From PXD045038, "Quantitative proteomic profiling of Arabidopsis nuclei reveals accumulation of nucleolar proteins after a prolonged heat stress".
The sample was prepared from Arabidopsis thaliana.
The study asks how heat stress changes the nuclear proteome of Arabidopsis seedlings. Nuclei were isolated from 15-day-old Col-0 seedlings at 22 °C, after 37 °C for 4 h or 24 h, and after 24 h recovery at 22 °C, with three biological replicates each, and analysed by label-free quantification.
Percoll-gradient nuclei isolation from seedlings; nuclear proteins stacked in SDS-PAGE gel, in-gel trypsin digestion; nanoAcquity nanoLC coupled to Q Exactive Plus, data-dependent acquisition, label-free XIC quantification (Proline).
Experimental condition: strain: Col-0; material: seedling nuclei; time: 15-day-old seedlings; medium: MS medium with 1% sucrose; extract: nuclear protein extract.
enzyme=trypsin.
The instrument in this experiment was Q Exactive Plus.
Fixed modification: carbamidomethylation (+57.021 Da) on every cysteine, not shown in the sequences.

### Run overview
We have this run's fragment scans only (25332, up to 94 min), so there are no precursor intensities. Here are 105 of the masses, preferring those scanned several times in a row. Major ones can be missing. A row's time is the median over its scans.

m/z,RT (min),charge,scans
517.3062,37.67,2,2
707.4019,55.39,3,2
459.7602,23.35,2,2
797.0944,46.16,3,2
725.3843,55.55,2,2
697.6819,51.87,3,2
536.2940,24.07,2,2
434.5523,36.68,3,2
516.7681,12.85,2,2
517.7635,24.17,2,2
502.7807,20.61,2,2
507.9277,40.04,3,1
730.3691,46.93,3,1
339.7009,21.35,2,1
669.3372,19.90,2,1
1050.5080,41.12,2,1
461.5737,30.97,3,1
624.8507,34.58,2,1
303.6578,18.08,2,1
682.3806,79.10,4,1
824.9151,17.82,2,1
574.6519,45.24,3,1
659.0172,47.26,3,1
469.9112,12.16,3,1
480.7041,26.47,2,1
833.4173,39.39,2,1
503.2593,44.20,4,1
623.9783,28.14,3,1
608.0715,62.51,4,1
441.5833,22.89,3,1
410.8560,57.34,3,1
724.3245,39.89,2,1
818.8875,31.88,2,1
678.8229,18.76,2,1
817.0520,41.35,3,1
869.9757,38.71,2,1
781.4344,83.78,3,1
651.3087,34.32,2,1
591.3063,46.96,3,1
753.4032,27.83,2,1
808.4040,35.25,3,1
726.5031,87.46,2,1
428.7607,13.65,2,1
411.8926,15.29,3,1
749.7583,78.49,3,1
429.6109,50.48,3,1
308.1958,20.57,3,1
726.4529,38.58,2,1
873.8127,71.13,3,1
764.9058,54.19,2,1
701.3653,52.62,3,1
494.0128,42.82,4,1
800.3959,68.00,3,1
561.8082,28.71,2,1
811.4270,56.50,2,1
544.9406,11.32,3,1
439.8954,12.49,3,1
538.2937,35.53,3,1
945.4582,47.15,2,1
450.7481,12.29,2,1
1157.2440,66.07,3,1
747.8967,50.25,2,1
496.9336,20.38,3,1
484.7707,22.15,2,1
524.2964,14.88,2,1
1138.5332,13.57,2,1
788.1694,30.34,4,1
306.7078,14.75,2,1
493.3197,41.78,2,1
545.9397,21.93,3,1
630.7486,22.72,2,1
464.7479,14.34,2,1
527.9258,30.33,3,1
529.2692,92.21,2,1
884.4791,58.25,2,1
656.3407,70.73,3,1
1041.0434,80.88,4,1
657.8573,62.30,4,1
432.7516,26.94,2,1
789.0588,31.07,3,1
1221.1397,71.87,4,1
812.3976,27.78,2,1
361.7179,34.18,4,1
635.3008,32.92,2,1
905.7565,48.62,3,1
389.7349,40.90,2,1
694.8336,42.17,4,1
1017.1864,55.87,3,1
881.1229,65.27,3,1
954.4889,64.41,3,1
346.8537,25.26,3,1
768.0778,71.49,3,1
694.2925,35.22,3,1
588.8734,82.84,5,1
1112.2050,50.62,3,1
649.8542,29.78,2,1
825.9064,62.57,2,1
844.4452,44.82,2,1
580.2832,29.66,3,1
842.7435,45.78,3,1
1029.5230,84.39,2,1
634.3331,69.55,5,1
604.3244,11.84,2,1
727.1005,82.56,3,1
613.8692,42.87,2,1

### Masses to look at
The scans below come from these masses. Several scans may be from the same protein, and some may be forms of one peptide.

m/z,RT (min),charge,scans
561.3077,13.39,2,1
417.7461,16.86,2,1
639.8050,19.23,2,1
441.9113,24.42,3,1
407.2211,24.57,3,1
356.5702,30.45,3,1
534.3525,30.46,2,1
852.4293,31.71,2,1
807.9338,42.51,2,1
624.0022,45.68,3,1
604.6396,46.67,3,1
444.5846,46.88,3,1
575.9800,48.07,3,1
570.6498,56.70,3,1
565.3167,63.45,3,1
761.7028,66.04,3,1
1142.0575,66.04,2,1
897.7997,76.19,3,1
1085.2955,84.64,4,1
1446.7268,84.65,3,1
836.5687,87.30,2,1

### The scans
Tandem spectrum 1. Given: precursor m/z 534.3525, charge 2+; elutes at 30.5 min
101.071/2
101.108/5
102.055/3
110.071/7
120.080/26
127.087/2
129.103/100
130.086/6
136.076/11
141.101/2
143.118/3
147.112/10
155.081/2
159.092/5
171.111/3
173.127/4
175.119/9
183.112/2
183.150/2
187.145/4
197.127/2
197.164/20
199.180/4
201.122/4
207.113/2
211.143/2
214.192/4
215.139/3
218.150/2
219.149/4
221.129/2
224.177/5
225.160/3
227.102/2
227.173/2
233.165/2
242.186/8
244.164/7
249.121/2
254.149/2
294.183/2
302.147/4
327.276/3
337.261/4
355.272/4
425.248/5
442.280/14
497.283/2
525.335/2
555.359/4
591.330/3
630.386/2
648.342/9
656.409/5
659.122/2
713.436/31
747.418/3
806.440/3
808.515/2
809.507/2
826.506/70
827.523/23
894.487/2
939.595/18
Proposed sequence: KILGTIPLGR [0.99]
Assigned peaks: 101.11 [a1]; 175.12 [y1]; 214.19 [a2]; 224.18 [b2-H2O]; 225.16 [b2-NH3]; 242.19 [b2]; 327.28 [a3]; 337.26 [b3-H2O]; 355.27 [b3]; 425.25 [y4-NH3]; 442.28 [y4]; 525.34 [p-H2O^2]; 555.36 [y5]; 656.41 [y6]; 713.44 [y7]; 808.52 [y8-H2O]; 826.51 [y8]; 939.60 [y9]

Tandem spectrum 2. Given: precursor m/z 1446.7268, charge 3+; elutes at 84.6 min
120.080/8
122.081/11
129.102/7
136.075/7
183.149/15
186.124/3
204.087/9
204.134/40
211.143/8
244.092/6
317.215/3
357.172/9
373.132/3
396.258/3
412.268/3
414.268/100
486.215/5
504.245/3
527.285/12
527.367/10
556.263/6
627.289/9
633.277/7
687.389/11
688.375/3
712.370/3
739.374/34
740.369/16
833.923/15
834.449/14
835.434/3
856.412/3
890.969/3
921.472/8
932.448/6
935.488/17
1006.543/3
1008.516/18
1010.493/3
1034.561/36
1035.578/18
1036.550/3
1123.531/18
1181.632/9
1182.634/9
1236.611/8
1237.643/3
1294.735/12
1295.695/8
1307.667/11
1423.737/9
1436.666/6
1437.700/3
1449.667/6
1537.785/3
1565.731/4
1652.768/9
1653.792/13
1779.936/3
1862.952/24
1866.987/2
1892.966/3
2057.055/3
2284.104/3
Proposed sequence: AAIRDPDPVVFLENELLYGESFPISEEALDSSFCLPIGK [0.99]
Assigned peaks: 120.08 [imm F]; 129.10 [y1-H2O]; 136.08 [imm Y]; 183.15 [internal-PI-CO]; 186.12 [y2-H2O]; 204.13 [y2]; 211.14 [internal-PI]; 244.09 [internal-EN]; 317.22 [y3]; 357.17 [internal-LEN]; 373.13 [internal-ENE]; 396.26 [y4-H2O]; 412.27 [b4]; 414.27 [y4]; 486.22 [internal-LENE]; 504.25 [internal-FLEN]; 527.29 [b5]; 687.39 [y6]; 712.37 [b13^2]; 739.37 [b7]; 833.92 [b15^2]; 834.45 [y7]; 921.47 [y8]; 935.49 [b9]; 1008.52 [y9]; 1034.56 [b10]; 1123.53 [y10]; 1181.63 [b11]; 1182.63 [b11+i]; 1236.61 [y11]; 1294.74 [b12]; 1307.67 [y12]; 1423.74 [b13]; 1449.67 [y26-NH3^2]; 1537.79 [b14]; 1565.73 [y14]; 1652.77 [y15]; 1779.94 [b16]; 1862.95 [y17]; 1892.97 [b17]

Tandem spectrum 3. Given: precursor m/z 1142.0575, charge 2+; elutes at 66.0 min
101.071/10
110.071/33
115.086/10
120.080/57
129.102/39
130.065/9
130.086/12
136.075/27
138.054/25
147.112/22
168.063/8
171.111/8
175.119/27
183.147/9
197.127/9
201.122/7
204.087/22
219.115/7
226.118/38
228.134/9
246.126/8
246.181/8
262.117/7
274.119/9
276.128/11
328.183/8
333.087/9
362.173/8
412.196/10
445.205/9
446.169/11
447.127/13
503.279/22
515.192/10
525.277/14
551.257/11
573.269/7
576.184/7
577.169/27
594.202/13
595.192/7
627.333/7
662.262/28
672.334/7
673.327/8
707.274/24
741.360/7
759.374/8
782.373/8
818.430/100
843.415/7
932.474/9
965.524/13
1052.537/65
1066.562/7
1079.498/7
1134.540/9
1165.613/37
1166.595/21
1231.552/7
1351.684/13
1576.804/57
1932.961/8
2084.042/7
Proposed sequence: ICGDNFPQWISFPAFEQVK [0.99]
Assigned peaks: 101.07 [imm Q]; 120.08 [imm F]; 129.10 [y1-H2O]; 130.09 [y1-NH3]; 147.11 [y1]; 201.12 [internal-IS]; 226.12 [internal-PQ]; 228.13 [internal-QV]; 246.13 [a2]; 246.18 [y2]; 262.12 [internal-NF]; 274.12 [b2]; 412.20 [internal-PQW]; 445.21 [internal-PAFE]; 446.17 [b4]; 447.13 [internal-CGDN]; 503.28 [y4]; 525.28 [internal-PQWI]; 672.33 [internal-PAFEQV]; 707.27 [b6]; 759.37 [internal-PQWISF]; 818.43 [y7]; 1052.54 [y9]; 1165.61 [y10]; 1231.55 [b10]; 1351.68 [y11]; 1576.80 [y13]

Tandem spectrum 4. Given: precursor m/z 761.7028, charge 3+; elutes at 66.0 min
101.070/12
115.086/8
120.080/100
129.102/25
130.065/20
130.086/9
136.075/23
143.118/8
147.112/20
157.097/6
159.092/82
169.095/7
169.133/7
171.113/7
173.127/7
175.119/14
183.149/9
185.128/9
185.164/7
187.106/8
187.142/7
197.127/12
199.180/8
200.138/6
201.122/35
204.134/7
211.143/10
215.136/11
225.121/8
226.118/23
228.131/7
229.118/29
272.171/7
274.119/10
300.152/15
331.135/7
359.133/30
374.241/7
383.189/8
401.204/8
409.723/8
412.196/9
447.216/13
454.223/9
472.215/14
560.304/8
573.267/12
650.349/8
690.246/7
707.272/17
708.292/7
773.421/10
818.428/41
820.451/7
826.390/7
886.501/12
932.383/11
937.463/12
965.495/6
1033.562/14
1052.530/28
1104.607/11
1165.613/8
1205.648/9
Same neutral mass as scan 3, at another charge and at about the same time. The peaks in common include that scan's b2, b6, y1, y7, y9 and y10.
Proposed sequence: ICGDNFPQWISFPAFEQVK [0.99]
Assigned peaks: 101.07 [imm Q]; 120.08 [imm F]; 129.10 [y1-H2O]; 130.09 [y1-NH3]; 147.11 [y1]; 159.09 [imm W]; 274.12 [b2]; 331.14 [b3]; 374.24 [y3]; 401.20 [y7-NH3^2]; 409.72 [y7^2]; 412.20 [internal-PQW]; 650.35 [y5]; 690.25 [b6-NH3]; 707.27 [b6]; 818.43 [y7]; 932.38 [b8]; 965.50 [y8]; 1052.53 [y9]; 1165.61 [y10]

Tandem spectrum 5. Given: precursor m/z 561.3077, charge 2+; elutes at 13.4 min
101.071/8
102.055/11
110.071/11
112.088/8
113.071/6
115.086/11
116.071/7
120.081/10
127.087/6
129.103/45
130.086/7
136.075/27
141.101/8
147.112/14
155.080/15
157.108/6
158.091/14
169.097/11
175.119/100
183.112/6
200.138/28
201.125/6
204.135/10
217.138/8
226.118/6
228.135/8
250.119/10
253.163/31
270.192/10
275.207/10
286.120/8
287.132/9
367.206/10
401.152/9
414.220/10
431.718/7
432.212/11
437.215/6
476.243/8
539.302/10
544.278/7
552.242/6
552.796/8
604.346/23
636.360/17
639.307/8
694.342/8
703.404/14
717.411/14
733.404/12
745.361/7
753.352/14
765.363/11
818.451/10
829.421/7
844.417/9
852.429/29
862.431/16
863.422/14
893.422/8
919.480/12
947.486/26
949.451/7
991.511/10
Proposed sequence: IRVNYATER [0.99]
Assigned peaks: 102.06 [imm E]; 112.09 [imm R-NH3]; 136.08 [imm Y]; 157.11 [y1-H2O]; 158.09 [y1-NH3]; 175.12 [y1]; 253.16 [b2-NH3]; 270.19 [b2]; 287.13 [y2-NH3]; 476.24 [y4]; 552.80 [p-NH3^2]; 639.31 [y5]; 717.41 [b6]; 753.35 [y6]; 818.45 [b7]; 852.43 [y7]; 947.49 [b8]

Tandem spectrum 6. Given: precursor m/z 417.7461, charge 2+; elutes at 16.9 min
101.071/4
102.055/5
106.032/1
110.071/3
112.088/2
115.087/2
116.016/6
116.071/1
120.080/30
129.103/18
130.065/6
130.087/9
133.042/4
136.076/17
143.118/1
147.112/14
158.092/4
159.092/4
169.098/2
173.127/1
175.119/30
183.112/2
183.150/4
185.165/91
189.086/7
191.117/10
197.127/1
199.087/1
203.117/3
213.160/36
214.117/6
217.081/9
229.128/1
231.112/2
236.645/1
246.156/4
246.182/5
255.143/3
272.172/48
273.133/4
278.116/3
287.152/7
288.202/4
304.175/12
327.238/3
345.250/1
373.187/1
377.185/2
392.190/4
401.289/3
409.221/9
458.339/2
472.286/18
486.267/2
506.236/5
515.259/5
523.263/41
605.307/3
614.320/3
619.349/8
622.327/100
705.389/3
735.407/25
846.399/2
Proposed sequence: VLVNYAR [0.99]
Assigned peaks: 112.09 [imm R-NH3]; 136.08 [imm Y]; 158.09 [y1-NH3]; 175.12 [y1]; 185.17 [a2]; 213.16 [b2]; 214.12 [internal-VN]; 229.13 [y2-NH3]; 246.16 [y2]; 278.12 [internal-NY]; 377.19 [internal-VNY]; 392.19 [y3-NH3]; 409.22 [y3]; 506.24 [y4-NH3]; 523.26 [y4]; 605.31 [y5-NH3]; 622.33 [y5]; 735.41 [y6]

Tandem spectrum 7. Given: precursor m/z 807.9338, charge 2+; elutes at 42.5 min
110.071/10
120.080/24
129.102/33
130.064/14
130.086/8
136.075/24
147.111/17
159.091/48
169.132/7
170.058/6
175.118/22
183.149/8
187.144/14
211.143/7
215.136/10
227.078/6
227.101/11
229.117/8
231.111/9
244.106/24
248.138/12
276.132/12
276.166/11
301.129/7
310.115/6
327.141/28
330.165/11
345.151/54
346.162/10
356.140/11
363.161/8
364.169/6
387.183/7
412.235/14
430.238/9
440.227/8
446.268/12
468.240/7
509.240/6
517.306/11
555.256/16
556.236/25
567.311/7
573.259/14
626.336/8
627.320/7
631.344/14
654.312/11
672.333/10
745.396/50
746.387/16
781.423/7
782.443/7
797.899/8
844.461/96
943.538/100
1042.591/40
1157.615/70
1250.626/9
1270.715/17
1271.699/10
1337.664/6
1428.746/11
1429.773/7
Proposed sequence: WGTIDVVVNNAGITR [0.99]
Assigned peaks: 159.09 [imm W]; 175.12 [y1]; 187.14 [internal-TI-CO]; 215.14 [internal-TI]; 229.12 [internal-ID]; 244.11 [b2]; 276.17 [y2]; 327.14 [b3-H2O]; 330.17 [internal-TID]; 345.15 [b3]; 387.18 [internal-GTID]; 440.23 [b4-H2O]; 446.27 [y4]; 517.31 [y5]; 555.26 [b5-H2O]; 573.26 [b5]; 631.34 [y6]; 654.31 [b6-H2O]; 672.33 [b6]; 745.40 [y7]; 844.46 [y8]; 943.54 [y9]; 1042.59 [y10]; 1157.62 [y11]; 1270.72 [y12]; 1428.75 [y14]

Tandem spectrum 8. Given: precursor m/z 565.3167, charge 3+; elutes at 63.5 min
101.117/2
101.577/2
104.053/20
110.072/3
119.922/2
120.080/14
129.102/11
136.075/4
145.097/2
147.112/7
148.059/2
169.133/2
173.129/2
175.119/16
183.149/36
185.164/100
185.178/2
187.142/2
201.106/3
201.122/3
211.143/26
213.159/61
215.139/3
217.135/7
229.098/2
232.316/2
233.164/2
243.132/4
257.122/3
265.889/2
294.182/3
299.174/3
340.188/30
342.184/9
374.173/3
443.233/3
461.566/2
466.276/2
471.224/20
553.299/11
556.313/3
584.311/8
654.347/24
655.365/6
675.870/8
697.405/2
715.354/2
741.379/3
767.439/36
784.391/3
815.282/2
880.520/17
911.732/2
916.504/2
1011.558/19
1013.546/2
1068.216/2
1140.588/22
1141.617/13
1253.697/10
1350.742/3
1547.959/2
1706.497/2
Proposed sequence: VIMPLEMILTSYKR [0.99]
Assigned peaks: 104.05 [imm M]; 136.08 [imm Y]; 175.12 [y1]; 183.15 [internal-PL-CO]; 185.16 [a2]; 187.14 [internal-LT-CO]; 201.11 [internal-MP-CO]; 211.14 [internal-PL]; 213.16 [b2]; 215.14 [internal-LT]; 229.10 [internal-MP]; 243.13 [internal-LE]; 340.19 [internal-PLE]; 342.18 [internal-IMP]; 374.17 [internal-LEM]; 466.28 [y3]; 471.22 [internal-MPLE]; 553.30 [y4]; 584.31 [internal-PLEMI]; 654.35 [y5]; 675.87 [y11^2]; 741.38 [y12^2]; 767.44 [y6]; 880.52 [y7]; 1011.56 [y8]; 1140.59 [y9]; 1141.62 [b10]; 1253.70 [y10]; 1350.74 [y11]

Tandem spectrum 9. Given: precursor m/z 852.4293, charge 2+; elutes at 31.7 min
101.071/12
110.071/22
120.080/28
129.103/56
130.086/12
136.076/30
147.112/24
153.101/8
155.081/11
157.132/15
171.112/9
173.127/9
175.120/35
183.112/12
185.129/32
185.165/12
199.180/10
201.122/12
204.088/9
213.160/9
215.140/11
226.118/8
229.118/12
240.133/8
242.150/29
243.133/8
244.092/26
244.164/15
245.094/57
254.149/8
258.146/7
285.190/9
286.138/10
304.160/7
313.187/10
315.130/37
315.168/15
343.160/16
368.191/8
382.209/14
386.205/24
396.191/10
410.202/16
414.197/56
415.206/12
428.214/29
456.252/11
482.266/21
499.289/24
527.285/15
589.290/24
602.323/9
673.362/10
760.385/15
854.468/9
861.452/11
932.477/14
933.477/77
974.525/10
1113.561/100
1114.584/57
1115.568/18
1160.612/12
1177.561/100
Proposed sequence: IAGADVPM[+15.9949]PYAANLER [0.99]
Assigned peaks: 136.08 [imm Y]; 157.13 [a2]; 175.12 [y1]; 185.13 [b2]; 242.15 [b3]; 244.09 [internal-GAD]; 285.19 [a4]; 286.14 [internal-ADV]; 304.16 [y2]; 313.19 [b4]; 315.13 [internal-AGAD]; 343.16 [internal-GADV]; 410.20 [b5-H2O]; 428.21 [b5]; 499.29 [a6]; 527.29 [b6]; 589.29 [y10^2]; 602.32 [y5]; 673.36 [y6]; 933.48 [y8]; 1113.56 [y10-CH4SO]; 1177.56 [y10]

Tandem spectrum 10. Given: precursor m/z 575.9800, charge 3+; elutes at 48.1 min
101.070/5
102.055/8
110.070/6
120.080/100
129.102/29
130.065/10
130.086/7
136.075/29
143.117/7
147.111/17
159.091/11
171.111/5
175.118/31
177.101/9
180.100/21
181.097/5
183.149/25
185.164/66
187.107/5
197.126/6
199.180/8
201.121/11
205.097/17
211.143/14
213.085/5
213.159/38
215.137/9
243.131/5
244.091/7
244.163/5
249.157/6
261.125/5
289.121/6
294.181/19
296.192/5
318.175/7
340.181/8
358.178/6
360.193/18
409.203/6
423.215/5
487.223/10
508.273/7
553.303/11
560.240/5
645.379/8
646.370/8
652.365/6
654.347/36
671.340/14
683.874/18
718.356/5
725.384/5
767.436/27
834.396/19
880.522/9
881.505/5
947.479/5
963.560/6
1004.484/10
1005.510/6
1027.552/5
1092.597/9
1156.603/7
Against scan 8, the neutral mass is about 31.99 Da heavier. Recurring here: that scan's b2, y1, y4, y5, y6 and y7.
Proposed sequence: VIM[+15.9949]PLEM[+15.9949]ILTSYKR [0.99]
Assigned peaks: 102.06 [imm E]; 136.08 [imm Y]; 175.12 [y1]; 185.16 [a2]; 213.16 [b2]; 358.18 [internal-IM[+15.9949]P]; 360.19 [b3]; 487.22 [internal-M[+15.9949]PLE]; 553.30 [y4]; 654.35 [y5]; 683.87 [y11^2]; 767.44 [y6]; 880.52 [y7]; 963.56 [y8-CH4SO]; 1027.55 [y8]; 1092.60 [y9-CH4SO]; 1156.60 [y9]
Apparently also in the isolation window: FGLYYVDFK (2+, m/z 576.29): 147.11 [y1]; 205.10 [b2]; 294.18 [y2]; 409.20 [y3]; 508.27 [y4]; 671.34 [y5]; 834.40 [y6]; 947.48 [y7]

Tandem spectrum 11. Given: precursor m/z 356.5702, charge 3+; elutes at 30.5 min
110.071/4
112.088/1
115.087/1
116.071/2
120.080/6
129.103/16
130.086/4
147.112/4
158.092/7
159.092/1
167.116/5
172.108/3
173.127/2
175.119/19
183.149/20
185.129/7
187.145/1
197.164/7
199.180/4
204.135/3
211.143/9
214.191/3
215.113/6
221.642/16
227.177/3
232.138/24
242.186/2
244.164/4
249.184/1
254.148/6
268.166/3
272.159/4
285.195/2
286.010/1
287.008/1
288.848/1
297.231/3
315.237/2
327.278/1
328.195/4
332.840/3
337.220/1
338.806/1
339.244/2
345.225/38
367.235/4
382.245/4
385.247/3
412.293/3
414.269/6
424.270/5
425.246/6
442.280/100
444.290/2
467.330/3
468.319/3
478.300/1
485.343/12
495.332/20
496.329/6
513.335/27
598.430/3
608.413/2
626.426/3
The same neutral mass as scan 1, in a different charge state and at about the same time. Shared peaks include scan 1's b2, y1 and y4.
Proposed sequence: KILGTIPLGR [0.99]
Assigned peaks: 112.09 [imm R-NH3]; 158.09 [y1-NH3]; 175.12 [y1]; 183.15 [internal-IP-CO]; 199.18 [internal-IL-CO]; 211.14 [internal-IP]; 214.19 [a2]; 215.11 [y2-NH3]; 221.64 [y4^2]; 227.18 [internal-IL]; 232.14 [y2]; 242.19 [b2]; 254.15 [internal-LGT-H2O]; 268.17 [internal-PLG]; 272.16 [internal-LGT]; 327.28 [a3]; 328.20 [y3-NH3]; 345.23 [y3]; 385.25 [internal-ILGT]; 412.29 [b4]; 424.27 [y4-H2O]; 425.25 [y4-NH3]; 442.28 [y4]; 485.34 [a5]; 495.33 [b5-H2O]; 513.34 [b5]; 598.43 [a6]; 608.41 [b6-H2O]; 626.43 [b6]

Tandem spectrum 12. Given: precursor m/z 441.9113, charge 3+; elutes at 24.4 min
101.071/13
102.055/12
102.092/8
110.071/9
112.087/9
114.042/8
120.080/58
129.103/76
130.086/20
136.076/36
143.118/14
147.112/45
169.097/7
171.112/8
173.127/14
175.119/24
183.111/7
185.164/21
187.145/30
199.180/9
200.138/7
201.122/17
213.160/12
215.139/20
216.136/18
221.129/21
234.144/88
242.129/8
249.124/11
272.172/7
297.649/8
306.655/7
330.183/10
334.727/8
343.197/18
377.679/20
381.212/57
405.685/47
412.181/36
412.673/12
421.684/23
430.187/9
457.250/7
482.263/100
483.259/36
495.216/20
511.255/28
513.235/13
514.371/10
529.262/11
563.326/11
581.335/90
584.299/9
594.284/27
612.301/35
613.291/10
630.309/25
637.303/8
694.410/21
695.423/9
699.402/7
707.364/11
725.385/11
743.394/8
Proposed sequence: EGKDVTIVTFSK [0.99]
Assigned peaks: 102.06 [a1]; 120.08 [imm F]; 129.10 [y1-H2O]; 130.09 [y1-NH3]; 147.11 [y1]; 173.13 [internal-VT-CO]; 183.11 [internal-VT-H2O]; 185.16 [internal-IV-CO]; 187.15 [internal-TI-CO]; 201.12 [internal-VT]; 213.16 [internal-IV]; 215.14 [internal-TI]; 216.14 [y2-H2O]; 221.13 [internal-TF-CO]; 234.14 [y2]; 249.12 [internal-TF]; 306.66 [b6-H2O^2]; 343.20 [internal-KDV]; 381.21 [y3]; 412.18 [b4-H2O]; 430.19 [b4]; 482.26 [y4]; 511.26 [b5-H2O]; 529.26 [b5]; 563.33 [y5-H2O]; 581.34 [y5]; 612.30 [b6-H2O]; 613.29 [b6-NH3]; 630.31 [b6]; 694.41 [y6]; 725.39 [b7-H2O]; 743.39 [b7]

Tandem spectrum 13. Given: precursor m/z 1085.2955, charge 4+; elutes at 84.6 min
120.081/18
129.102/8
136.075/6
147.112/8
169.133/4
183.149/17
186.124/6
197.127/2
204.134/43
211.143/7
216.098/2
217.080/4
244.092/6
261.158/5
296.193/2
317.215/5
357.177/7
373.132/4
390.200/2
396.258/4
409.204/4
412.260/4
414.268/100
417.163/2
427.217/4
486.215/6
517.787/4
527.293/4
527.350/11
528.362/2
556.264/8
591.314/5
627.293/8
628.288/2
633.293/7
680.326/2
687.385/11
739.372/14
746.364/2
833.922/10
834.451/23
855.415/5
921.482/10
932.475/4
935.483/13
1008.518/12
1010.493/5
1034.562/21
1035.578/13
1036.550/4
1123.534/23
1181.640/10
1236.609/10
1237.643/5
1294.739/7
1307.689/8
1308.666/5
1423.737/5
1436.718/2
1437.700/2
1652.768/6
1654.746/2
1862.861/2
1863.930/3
Same neutral mass as scan 2, at another charge and at about the same time. Recurring here: that scan's y6, y7, y8, y9, y10, y11, y12 and y15.
Proposed sequence: AAIRDPDPVVFLENELLYGESFPISEEALDSSFCLPIGK [0.99]
Assigned peaks: 120.08 [imm F]; 129.10 [y1-H2O]; 136.08 [imm Y]; 147.11 [y1]; 169.13 [internal-PV-CO]; 183.15 [internal-PI-CO]; 186.12 [y2-H2O]; 197.13 [internal-PV]; 204.13 [y2]; 211.14 [internal-PI]; 216.10 [internal-EN-CO]; 217.08 [internal-ES]; 244.09 [internal-EN]; 261.16 [internal-FL]; 317.22 [y3]; 357.18 [internal-LEN]; 373.13 [internal-ENE]; 390.20 [internal-FLE]; 396.26 [y4-H2O]; 409.20 [internal-PDPV]; 412.26 [b4]; 414.27 [y4]; 417.16 [internal-SEEA]; 427.22 [internal-PISE]; 486.22 [internal-LENE]; 517.79 [b10^2]; 527.29 [b5]; 527.35 [y5]; 591.31 [b11^2]; 627.29 [internal-PISEEA]; 687.39 [y6]; 739.37 [b7]; 833.92 [b15^2]; 834.45 [y7]; 921.48 [y8]; 935.48 [b9]; 1008.52 [y9]; 1034.56 [b10]; 1123.53 [y10]; 1181.64 [b11]; 1236.61 [y11]; 1294.74 [b12]; 1307.69 [y12]; 1423.74 [b13]; 1436.72 [y13]; 1652.77 [y15]

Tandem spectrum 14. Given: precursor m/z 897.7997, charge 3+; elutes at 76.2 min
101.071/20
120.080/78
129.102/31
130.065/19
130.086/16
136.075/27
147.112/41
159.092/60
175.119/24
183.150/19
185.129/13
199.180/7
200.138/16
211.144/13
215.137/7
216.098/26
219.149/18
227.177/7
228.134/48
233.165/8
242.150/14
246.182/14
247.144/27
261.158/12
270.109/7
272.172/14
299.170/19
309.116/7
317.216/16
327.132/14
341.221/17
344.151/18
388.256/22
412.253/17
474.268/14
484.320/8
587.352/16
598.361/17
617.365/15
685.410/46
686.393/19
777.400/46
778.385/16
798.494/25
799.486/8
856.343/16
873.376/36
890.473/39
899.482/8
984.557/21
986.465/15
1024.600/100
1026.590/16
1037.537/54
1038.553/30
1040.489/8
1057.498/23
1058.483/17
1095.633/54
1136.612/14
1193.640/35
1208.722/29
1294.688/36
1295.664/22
Proposed sequence: QSQWDEVIALNLTGVFLCTQAAVK [0.99]
Assigned peaks: 101.07 [a1]; 120.08 [imm F]; 129.10 [y1-H2O]; 130.09 [y1-NH3]; 147.11 [y1]; 159.09 [imm W]; 185.13 [internal-IA]; 200.14 [internal-LN-CO]; 216.10 [b2]; 219.15 [internal-VF-CO]; 228.13 [internal-LN]; 233.17 [internal-FL-CO]; 242.15 [internal-AAV]; 246.18 [y2]; 247.14 [internal-VF]; 261.16 [internal-FL]; 299.17 [internal-ALN]; 317.22 [y3]; 327.13 [b3-NH3]; 341.22 [internal-LNL]; 344.15 [b3]; 388.26 [y4]; 617.37 [y6]; 777.40 [y7]; 856.34 [b7-NH3]; 873.38 [b7]; 890.47 [y8]; 986.47 [b8]; 1037.54 [y9]; 1040.49 [b9-NH3]; 1057.50 [b9]; 1136.61 [y10]; 1193.64 [y11]; 1294.69 [y12]

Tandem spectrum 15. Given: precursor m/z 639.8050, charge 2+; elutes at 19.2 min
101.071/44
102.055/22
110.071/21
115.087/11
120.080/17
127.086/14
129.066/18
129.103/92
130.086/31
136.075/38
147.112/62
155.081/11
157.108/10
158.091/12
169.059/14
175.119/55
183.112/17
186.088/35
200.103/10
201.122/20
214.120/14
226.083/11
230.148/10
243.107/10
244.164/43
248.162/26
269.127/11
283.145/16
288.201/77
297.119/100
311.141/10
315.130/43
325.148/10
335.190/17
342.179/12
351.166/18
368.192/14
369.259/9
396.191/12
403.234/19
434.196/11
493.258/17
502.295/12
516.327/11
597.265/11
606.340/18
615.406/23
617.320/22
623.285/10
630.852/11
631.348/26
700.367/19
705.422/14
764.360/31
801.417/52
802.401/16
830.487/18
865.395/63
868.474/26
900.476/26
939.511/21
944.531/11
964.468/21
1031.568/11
Proposed sequence: EGQVTM[+15.9949]DVDLR [0.99]
Assigned peaks: 101.07 [imm Q]; 102.06 [a1]; 157.11 [y1-H2O]; 158.09 [y1-NH3]; 169.06 [b2-H2O]; 175.12 [y1]; 288.20 [y2]; 297.12 [b3-H2O]; 315.13 [b3]; 396.19 [b4-H2O]; 403.23 [y3]; 502.30 [y4]; 617.32 [y5]; 764.36 [y6]; 865.40 [y7]; 900.48 [y8-CH4SO]; 964.47 [y8]

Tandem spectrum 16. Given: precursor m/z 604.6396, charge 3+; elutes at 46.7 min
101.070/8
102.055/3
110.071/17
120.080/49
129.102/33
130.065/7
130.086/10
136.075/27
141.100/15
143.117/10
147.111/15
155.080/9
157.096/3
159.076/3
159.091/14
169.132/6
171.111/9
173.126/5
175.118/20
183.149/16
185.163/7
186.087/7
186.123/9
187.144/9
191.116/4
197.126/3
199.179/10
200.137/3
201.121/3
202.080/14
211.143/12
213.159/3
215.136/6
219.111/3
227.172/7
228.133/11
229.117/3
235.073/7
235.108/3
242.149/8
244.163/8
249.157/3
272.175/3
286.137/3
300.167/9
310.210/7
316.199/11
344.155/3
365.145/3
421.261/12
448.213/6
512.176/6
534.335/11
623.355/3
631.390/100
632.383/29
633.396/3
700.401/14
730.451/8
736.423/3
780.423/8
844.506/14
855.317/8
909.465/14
Proposed sequence: SNYM[+15.9949]SAGQINVPIVFR [0.99]
Assigned peaks: 101.07 [imm Q]; 120.08 [imm F]; 136.08 [imm Y]; 159.08 [internal-SA]; 169.13 [internal-VP-CO]; 175.12 [y1]; 183.15 [internal-PI-CO]; 185.16 [internal-IV-CO]; 186.09 [internal-GQ]; 197.13 [internal-VP]; 200.14 [internal-IN-CO]; 202.08 [b2]; 211.14 [internal-PI]; 213.16 [internal-IV]; 228.13 [internal-IN]; 235.07 [internal-M[+15.9949]S]; 242.15 [internal-QI]; 310.21 [internal-VPI]; 316.20 [y5^2]; 344.16 [internal-SAGQ]; 365.15 [b3]; 421.26 [y3]; 512.18 [b4]; 534.34 [y4]; 631.39 [y5]; 730.45 [y6]; 844.51 [y7]; 855.32 [b8]

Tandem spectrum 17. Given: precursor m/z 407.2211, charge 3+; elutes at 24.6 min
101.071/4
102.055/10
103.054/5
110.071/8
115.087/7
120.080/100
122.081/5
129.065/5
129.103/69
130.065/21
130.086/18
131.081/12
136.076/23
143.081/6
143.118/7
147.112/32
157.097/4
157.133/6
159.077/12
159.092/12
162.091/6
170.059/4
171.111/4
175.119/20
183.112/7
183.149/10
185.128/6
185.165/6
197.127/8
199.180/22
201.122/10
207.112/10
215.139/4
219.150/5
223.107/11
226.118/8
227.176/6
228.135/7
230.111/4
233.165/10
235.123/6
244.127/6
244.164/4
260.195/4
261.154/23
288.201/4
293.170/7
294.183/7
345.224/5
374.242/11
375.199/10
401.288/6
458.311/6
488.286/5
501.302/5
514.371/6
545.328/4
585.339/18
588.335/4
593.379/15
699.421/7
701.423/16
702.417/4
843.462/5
Proposed sequence: FSAASYPHLVK [0.90]
Assigned peaks: 110.07 [imm H]; 120.08 [imm F]; 129.10 [y1-H2O]; 130.09 [y1-NH3]; 136.08 [imm Y]; 147.11 [y1]; 207.11 [a2]; 593.38 [y5]; 843.46 [y7]

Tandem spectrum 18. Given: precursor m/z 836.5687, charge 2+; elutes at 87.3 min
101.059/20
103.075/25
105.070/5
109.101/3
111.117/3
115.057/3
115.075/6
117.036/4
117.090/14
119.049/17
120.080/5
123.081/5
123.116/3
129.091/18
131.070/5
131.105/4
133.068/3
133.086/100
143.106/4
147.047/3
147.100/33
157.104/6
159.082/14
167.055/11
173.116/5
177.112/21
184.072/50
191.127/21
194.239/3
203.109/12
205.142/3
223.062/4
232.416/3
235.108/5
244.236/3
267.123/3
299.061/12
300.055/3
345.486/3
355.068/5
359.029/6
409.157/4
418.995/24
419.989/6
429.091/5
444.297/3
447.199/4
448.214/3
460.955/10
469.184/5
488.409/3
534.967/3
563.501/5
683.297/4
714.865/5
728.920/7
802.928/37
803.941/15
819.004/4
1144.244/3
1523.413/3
Proposed sequence: none found

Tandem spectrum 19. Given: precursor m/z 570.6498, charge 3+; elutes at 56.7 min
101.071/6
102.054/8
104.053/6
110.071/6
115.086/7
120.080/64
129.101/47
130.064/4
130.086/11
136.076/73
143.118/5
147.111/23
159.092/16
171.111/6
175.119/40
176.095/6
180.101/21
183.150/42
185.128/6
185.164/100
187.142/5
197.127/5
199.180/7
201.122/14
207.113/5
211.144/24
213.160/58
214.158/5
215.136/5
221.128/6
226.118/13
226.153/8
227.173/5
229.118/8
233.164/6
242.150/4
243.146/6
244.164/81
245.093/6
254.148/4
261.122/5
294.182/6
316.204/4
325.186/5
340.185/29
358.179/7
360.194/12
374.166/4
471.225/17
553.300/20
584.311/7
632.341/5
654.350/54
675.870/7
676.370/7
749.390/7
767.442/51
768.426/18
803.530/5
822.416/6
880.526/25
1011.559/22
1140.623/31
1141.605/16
Relative to scan 10, the neutral mass is about 15.99 Da lighter. Recurring here: that scan's b2, b3, y1, y4, y5, y6 and y7. Shifted by that mass, divided by the ion's charge: that scan's y8 to 1011.56, y9 to 1140.62, y11^2 to 675.87.
Proposed sequence: VIM[+15.9949]PLEMILTSYKR [0.99]
Assigned peaks: 102.05 [imm E]; 104.05 [imm M]; 136.08 [imm Y]; 175.12 [y1]; 183.15 [internal-PL-CO]; 185.16 [a2]; 187.14 [internal-LT-CO]; 197.13 [internal-LT-H2O]; 199.18 [internal-IL-CO]; 211.14 [internal-PL]; 213.16 [b2]; 215.14 [internal-LT]; 227.17 [internal-IL]; 245.09 [internal-M[+15.9949]P]; 340.19 [internal-PLE]; 358.18 [internal-IM[+15.9949]P]; 360.19 [b3]; 471.23 [internal-PLEM]; 553.30 [y4]; 584.31 [internal-PLEMI]; 654.35 [y5]; 675.87 [y11^2]; 676.37 [y11^2+i]; 749.39 [y12^2]; 767.44 [y6]; 768.43 [b13^2]; 880.53 [y7]; 1011.56 [y8]; 1140.62 [y9]

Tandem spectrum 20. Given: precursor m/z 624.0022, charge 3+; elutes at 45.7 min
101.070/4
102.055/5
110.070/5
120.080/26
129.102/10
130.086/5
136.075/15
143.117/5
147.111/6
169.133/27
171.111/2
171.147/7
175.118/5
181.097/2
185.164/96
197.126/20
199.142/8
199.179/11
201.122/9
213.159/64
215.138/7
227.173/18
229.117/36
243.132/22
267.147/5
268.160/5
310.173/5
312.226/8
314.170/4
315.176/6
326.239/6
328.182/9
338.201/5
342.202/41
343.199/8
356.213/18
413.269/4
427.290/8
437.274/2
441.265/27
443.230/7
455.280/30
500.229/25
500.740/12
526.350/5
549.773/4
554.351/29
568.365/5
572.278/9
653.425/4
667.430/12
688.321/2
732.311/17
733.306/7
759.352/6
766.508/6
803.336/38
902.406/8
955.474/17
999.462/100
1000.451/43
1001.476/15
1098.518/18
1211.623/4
Proposed sequence: unknown

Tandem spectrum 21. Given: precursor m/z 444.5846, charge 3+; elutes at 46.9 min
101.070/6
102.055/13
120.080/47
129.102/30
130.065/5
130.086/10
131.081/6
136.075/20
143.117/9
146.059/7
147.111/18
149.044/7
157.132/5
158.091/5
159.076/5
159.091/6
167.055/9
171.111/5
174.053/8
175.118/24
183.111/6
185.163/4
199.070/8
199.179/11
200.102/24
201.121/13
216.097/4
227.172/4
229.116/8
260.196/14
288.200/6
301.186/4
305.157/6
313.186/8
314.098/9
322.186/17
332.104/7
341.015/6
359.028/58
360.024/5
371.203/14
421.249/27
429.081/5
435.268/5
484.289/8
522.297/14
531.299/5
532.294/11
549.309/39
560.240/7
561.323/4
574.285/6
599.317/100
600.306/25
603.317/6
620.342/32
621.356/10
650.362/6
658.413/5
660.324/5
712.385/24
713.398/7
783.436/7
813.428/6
Proposed sequence: RDVLDIAQVFR [0.99]
Assigned peaks: 101.07 [imm Q]; 120.08 [imm F]; 158.09 [y1-NH3]; 175.12 [y1]; 200.10 [internal-AQ]; 201.12 [internal-LD-CO]; 229.12 [internal-LD]; 305.16 [y2-NH3]; 313.19 [internal-IAQ]; 322.19 [y2]; 371.20 [b3]; 421.25 [y3]; 484.29 [b4]; 522.30 [y9-NH3^2]; 531.30 [y4-H2O]; 532.29 [y4-NH3]; 549.31 [y4]; 599.32 [b5]; 603.32 [y5-NH3]; 620.34 [y5]; 712.39 [b6]; 783.44 [b7]

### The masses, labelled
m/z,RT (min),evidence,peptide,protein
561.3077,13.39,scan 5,IRVNYATER,RBG5
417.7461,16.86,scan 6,VLVNYAR,At1g24360
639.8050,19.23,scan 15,EGQVTM[+15.9949]DVDLR,CLB
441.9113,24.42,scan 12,EGKDVTIVTFSK,PDH2
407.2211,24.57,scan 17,FSAASYPHLVK,AHASS2
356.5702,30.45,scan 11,KILGTIPLGR,At1g24360
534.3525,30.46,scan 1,KILGTIPLGR,At1g24360
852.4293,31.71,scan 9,IAGADVPM[+15.9949]PYAANLER,PDH2
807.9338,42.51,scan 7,WGTIDVVVNNAGITR,At1g24360
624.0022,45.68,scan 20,not assigned,-
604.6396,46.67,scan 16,SNYM[+15.9949]SAGQINVPIVFR,PDH2
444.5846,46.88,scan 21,RDVLDIAQVFR,AHASS2
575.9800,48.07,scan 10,VIM[+15.9949]PLEM[+15.9949]ILTSYKR,CBF5
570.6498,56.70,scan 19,VIM[+15.9949]PLEMILTSYKR,CBF5
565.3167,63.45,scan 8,VIMPLEMILTSYKR,CBF5
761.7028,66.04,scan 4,ICGDNFPQWISFPAFEQVK,CLB
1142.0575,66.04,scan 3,ICGDNFPQWISFPAFEQVK,CLB
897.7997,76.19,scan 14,QSQWDEVIALNLTGVFLCTQAAVK,At1g24360
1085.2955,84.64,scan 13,AAIRDPDPVVFLENELLYGESFPISEEALDSSFCLPIGK,PDH2
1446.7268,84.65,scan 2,AAIRDPDPVVFLENELLYGESFPISEEALDSSFCLPIGK,PDH2
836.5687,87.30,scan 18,not assigned,-

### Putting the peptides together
- Scans 1, 6, 7, 11 and 14: 4 peptides of 3-oxoacyl-[acyl-carrier-protein] reductase, chloroplastic (At1g24360, P33207). These scans cover residues 103-109, 152-166, 175-198 and 274-283 of its 319 residues.
- Scans 2, 9, 12, 13 and 16: 4 peptides of Pyruvate dehydrogenase E1 component subunit beta-1, mitochondrial (PDH2, Q38799). These scans cover residues 133-148, 192-230, 236-247 and 327-342 of its 363 residues.
- Scans 3, 4 and 15: 2 peptides of Calcium-dependent lipid-binding protein (CLB, Q9LEX1). These scans cover residues 53-71 and 135-145 of its 510 residues.
- Scans 17 and 21: 2 peptides of Acetolactate synthase small subunit 2, chloroplastic (AHASS2, Q9FFF4). These scans cover residues 240-250 and 404-414 of its 477 residues.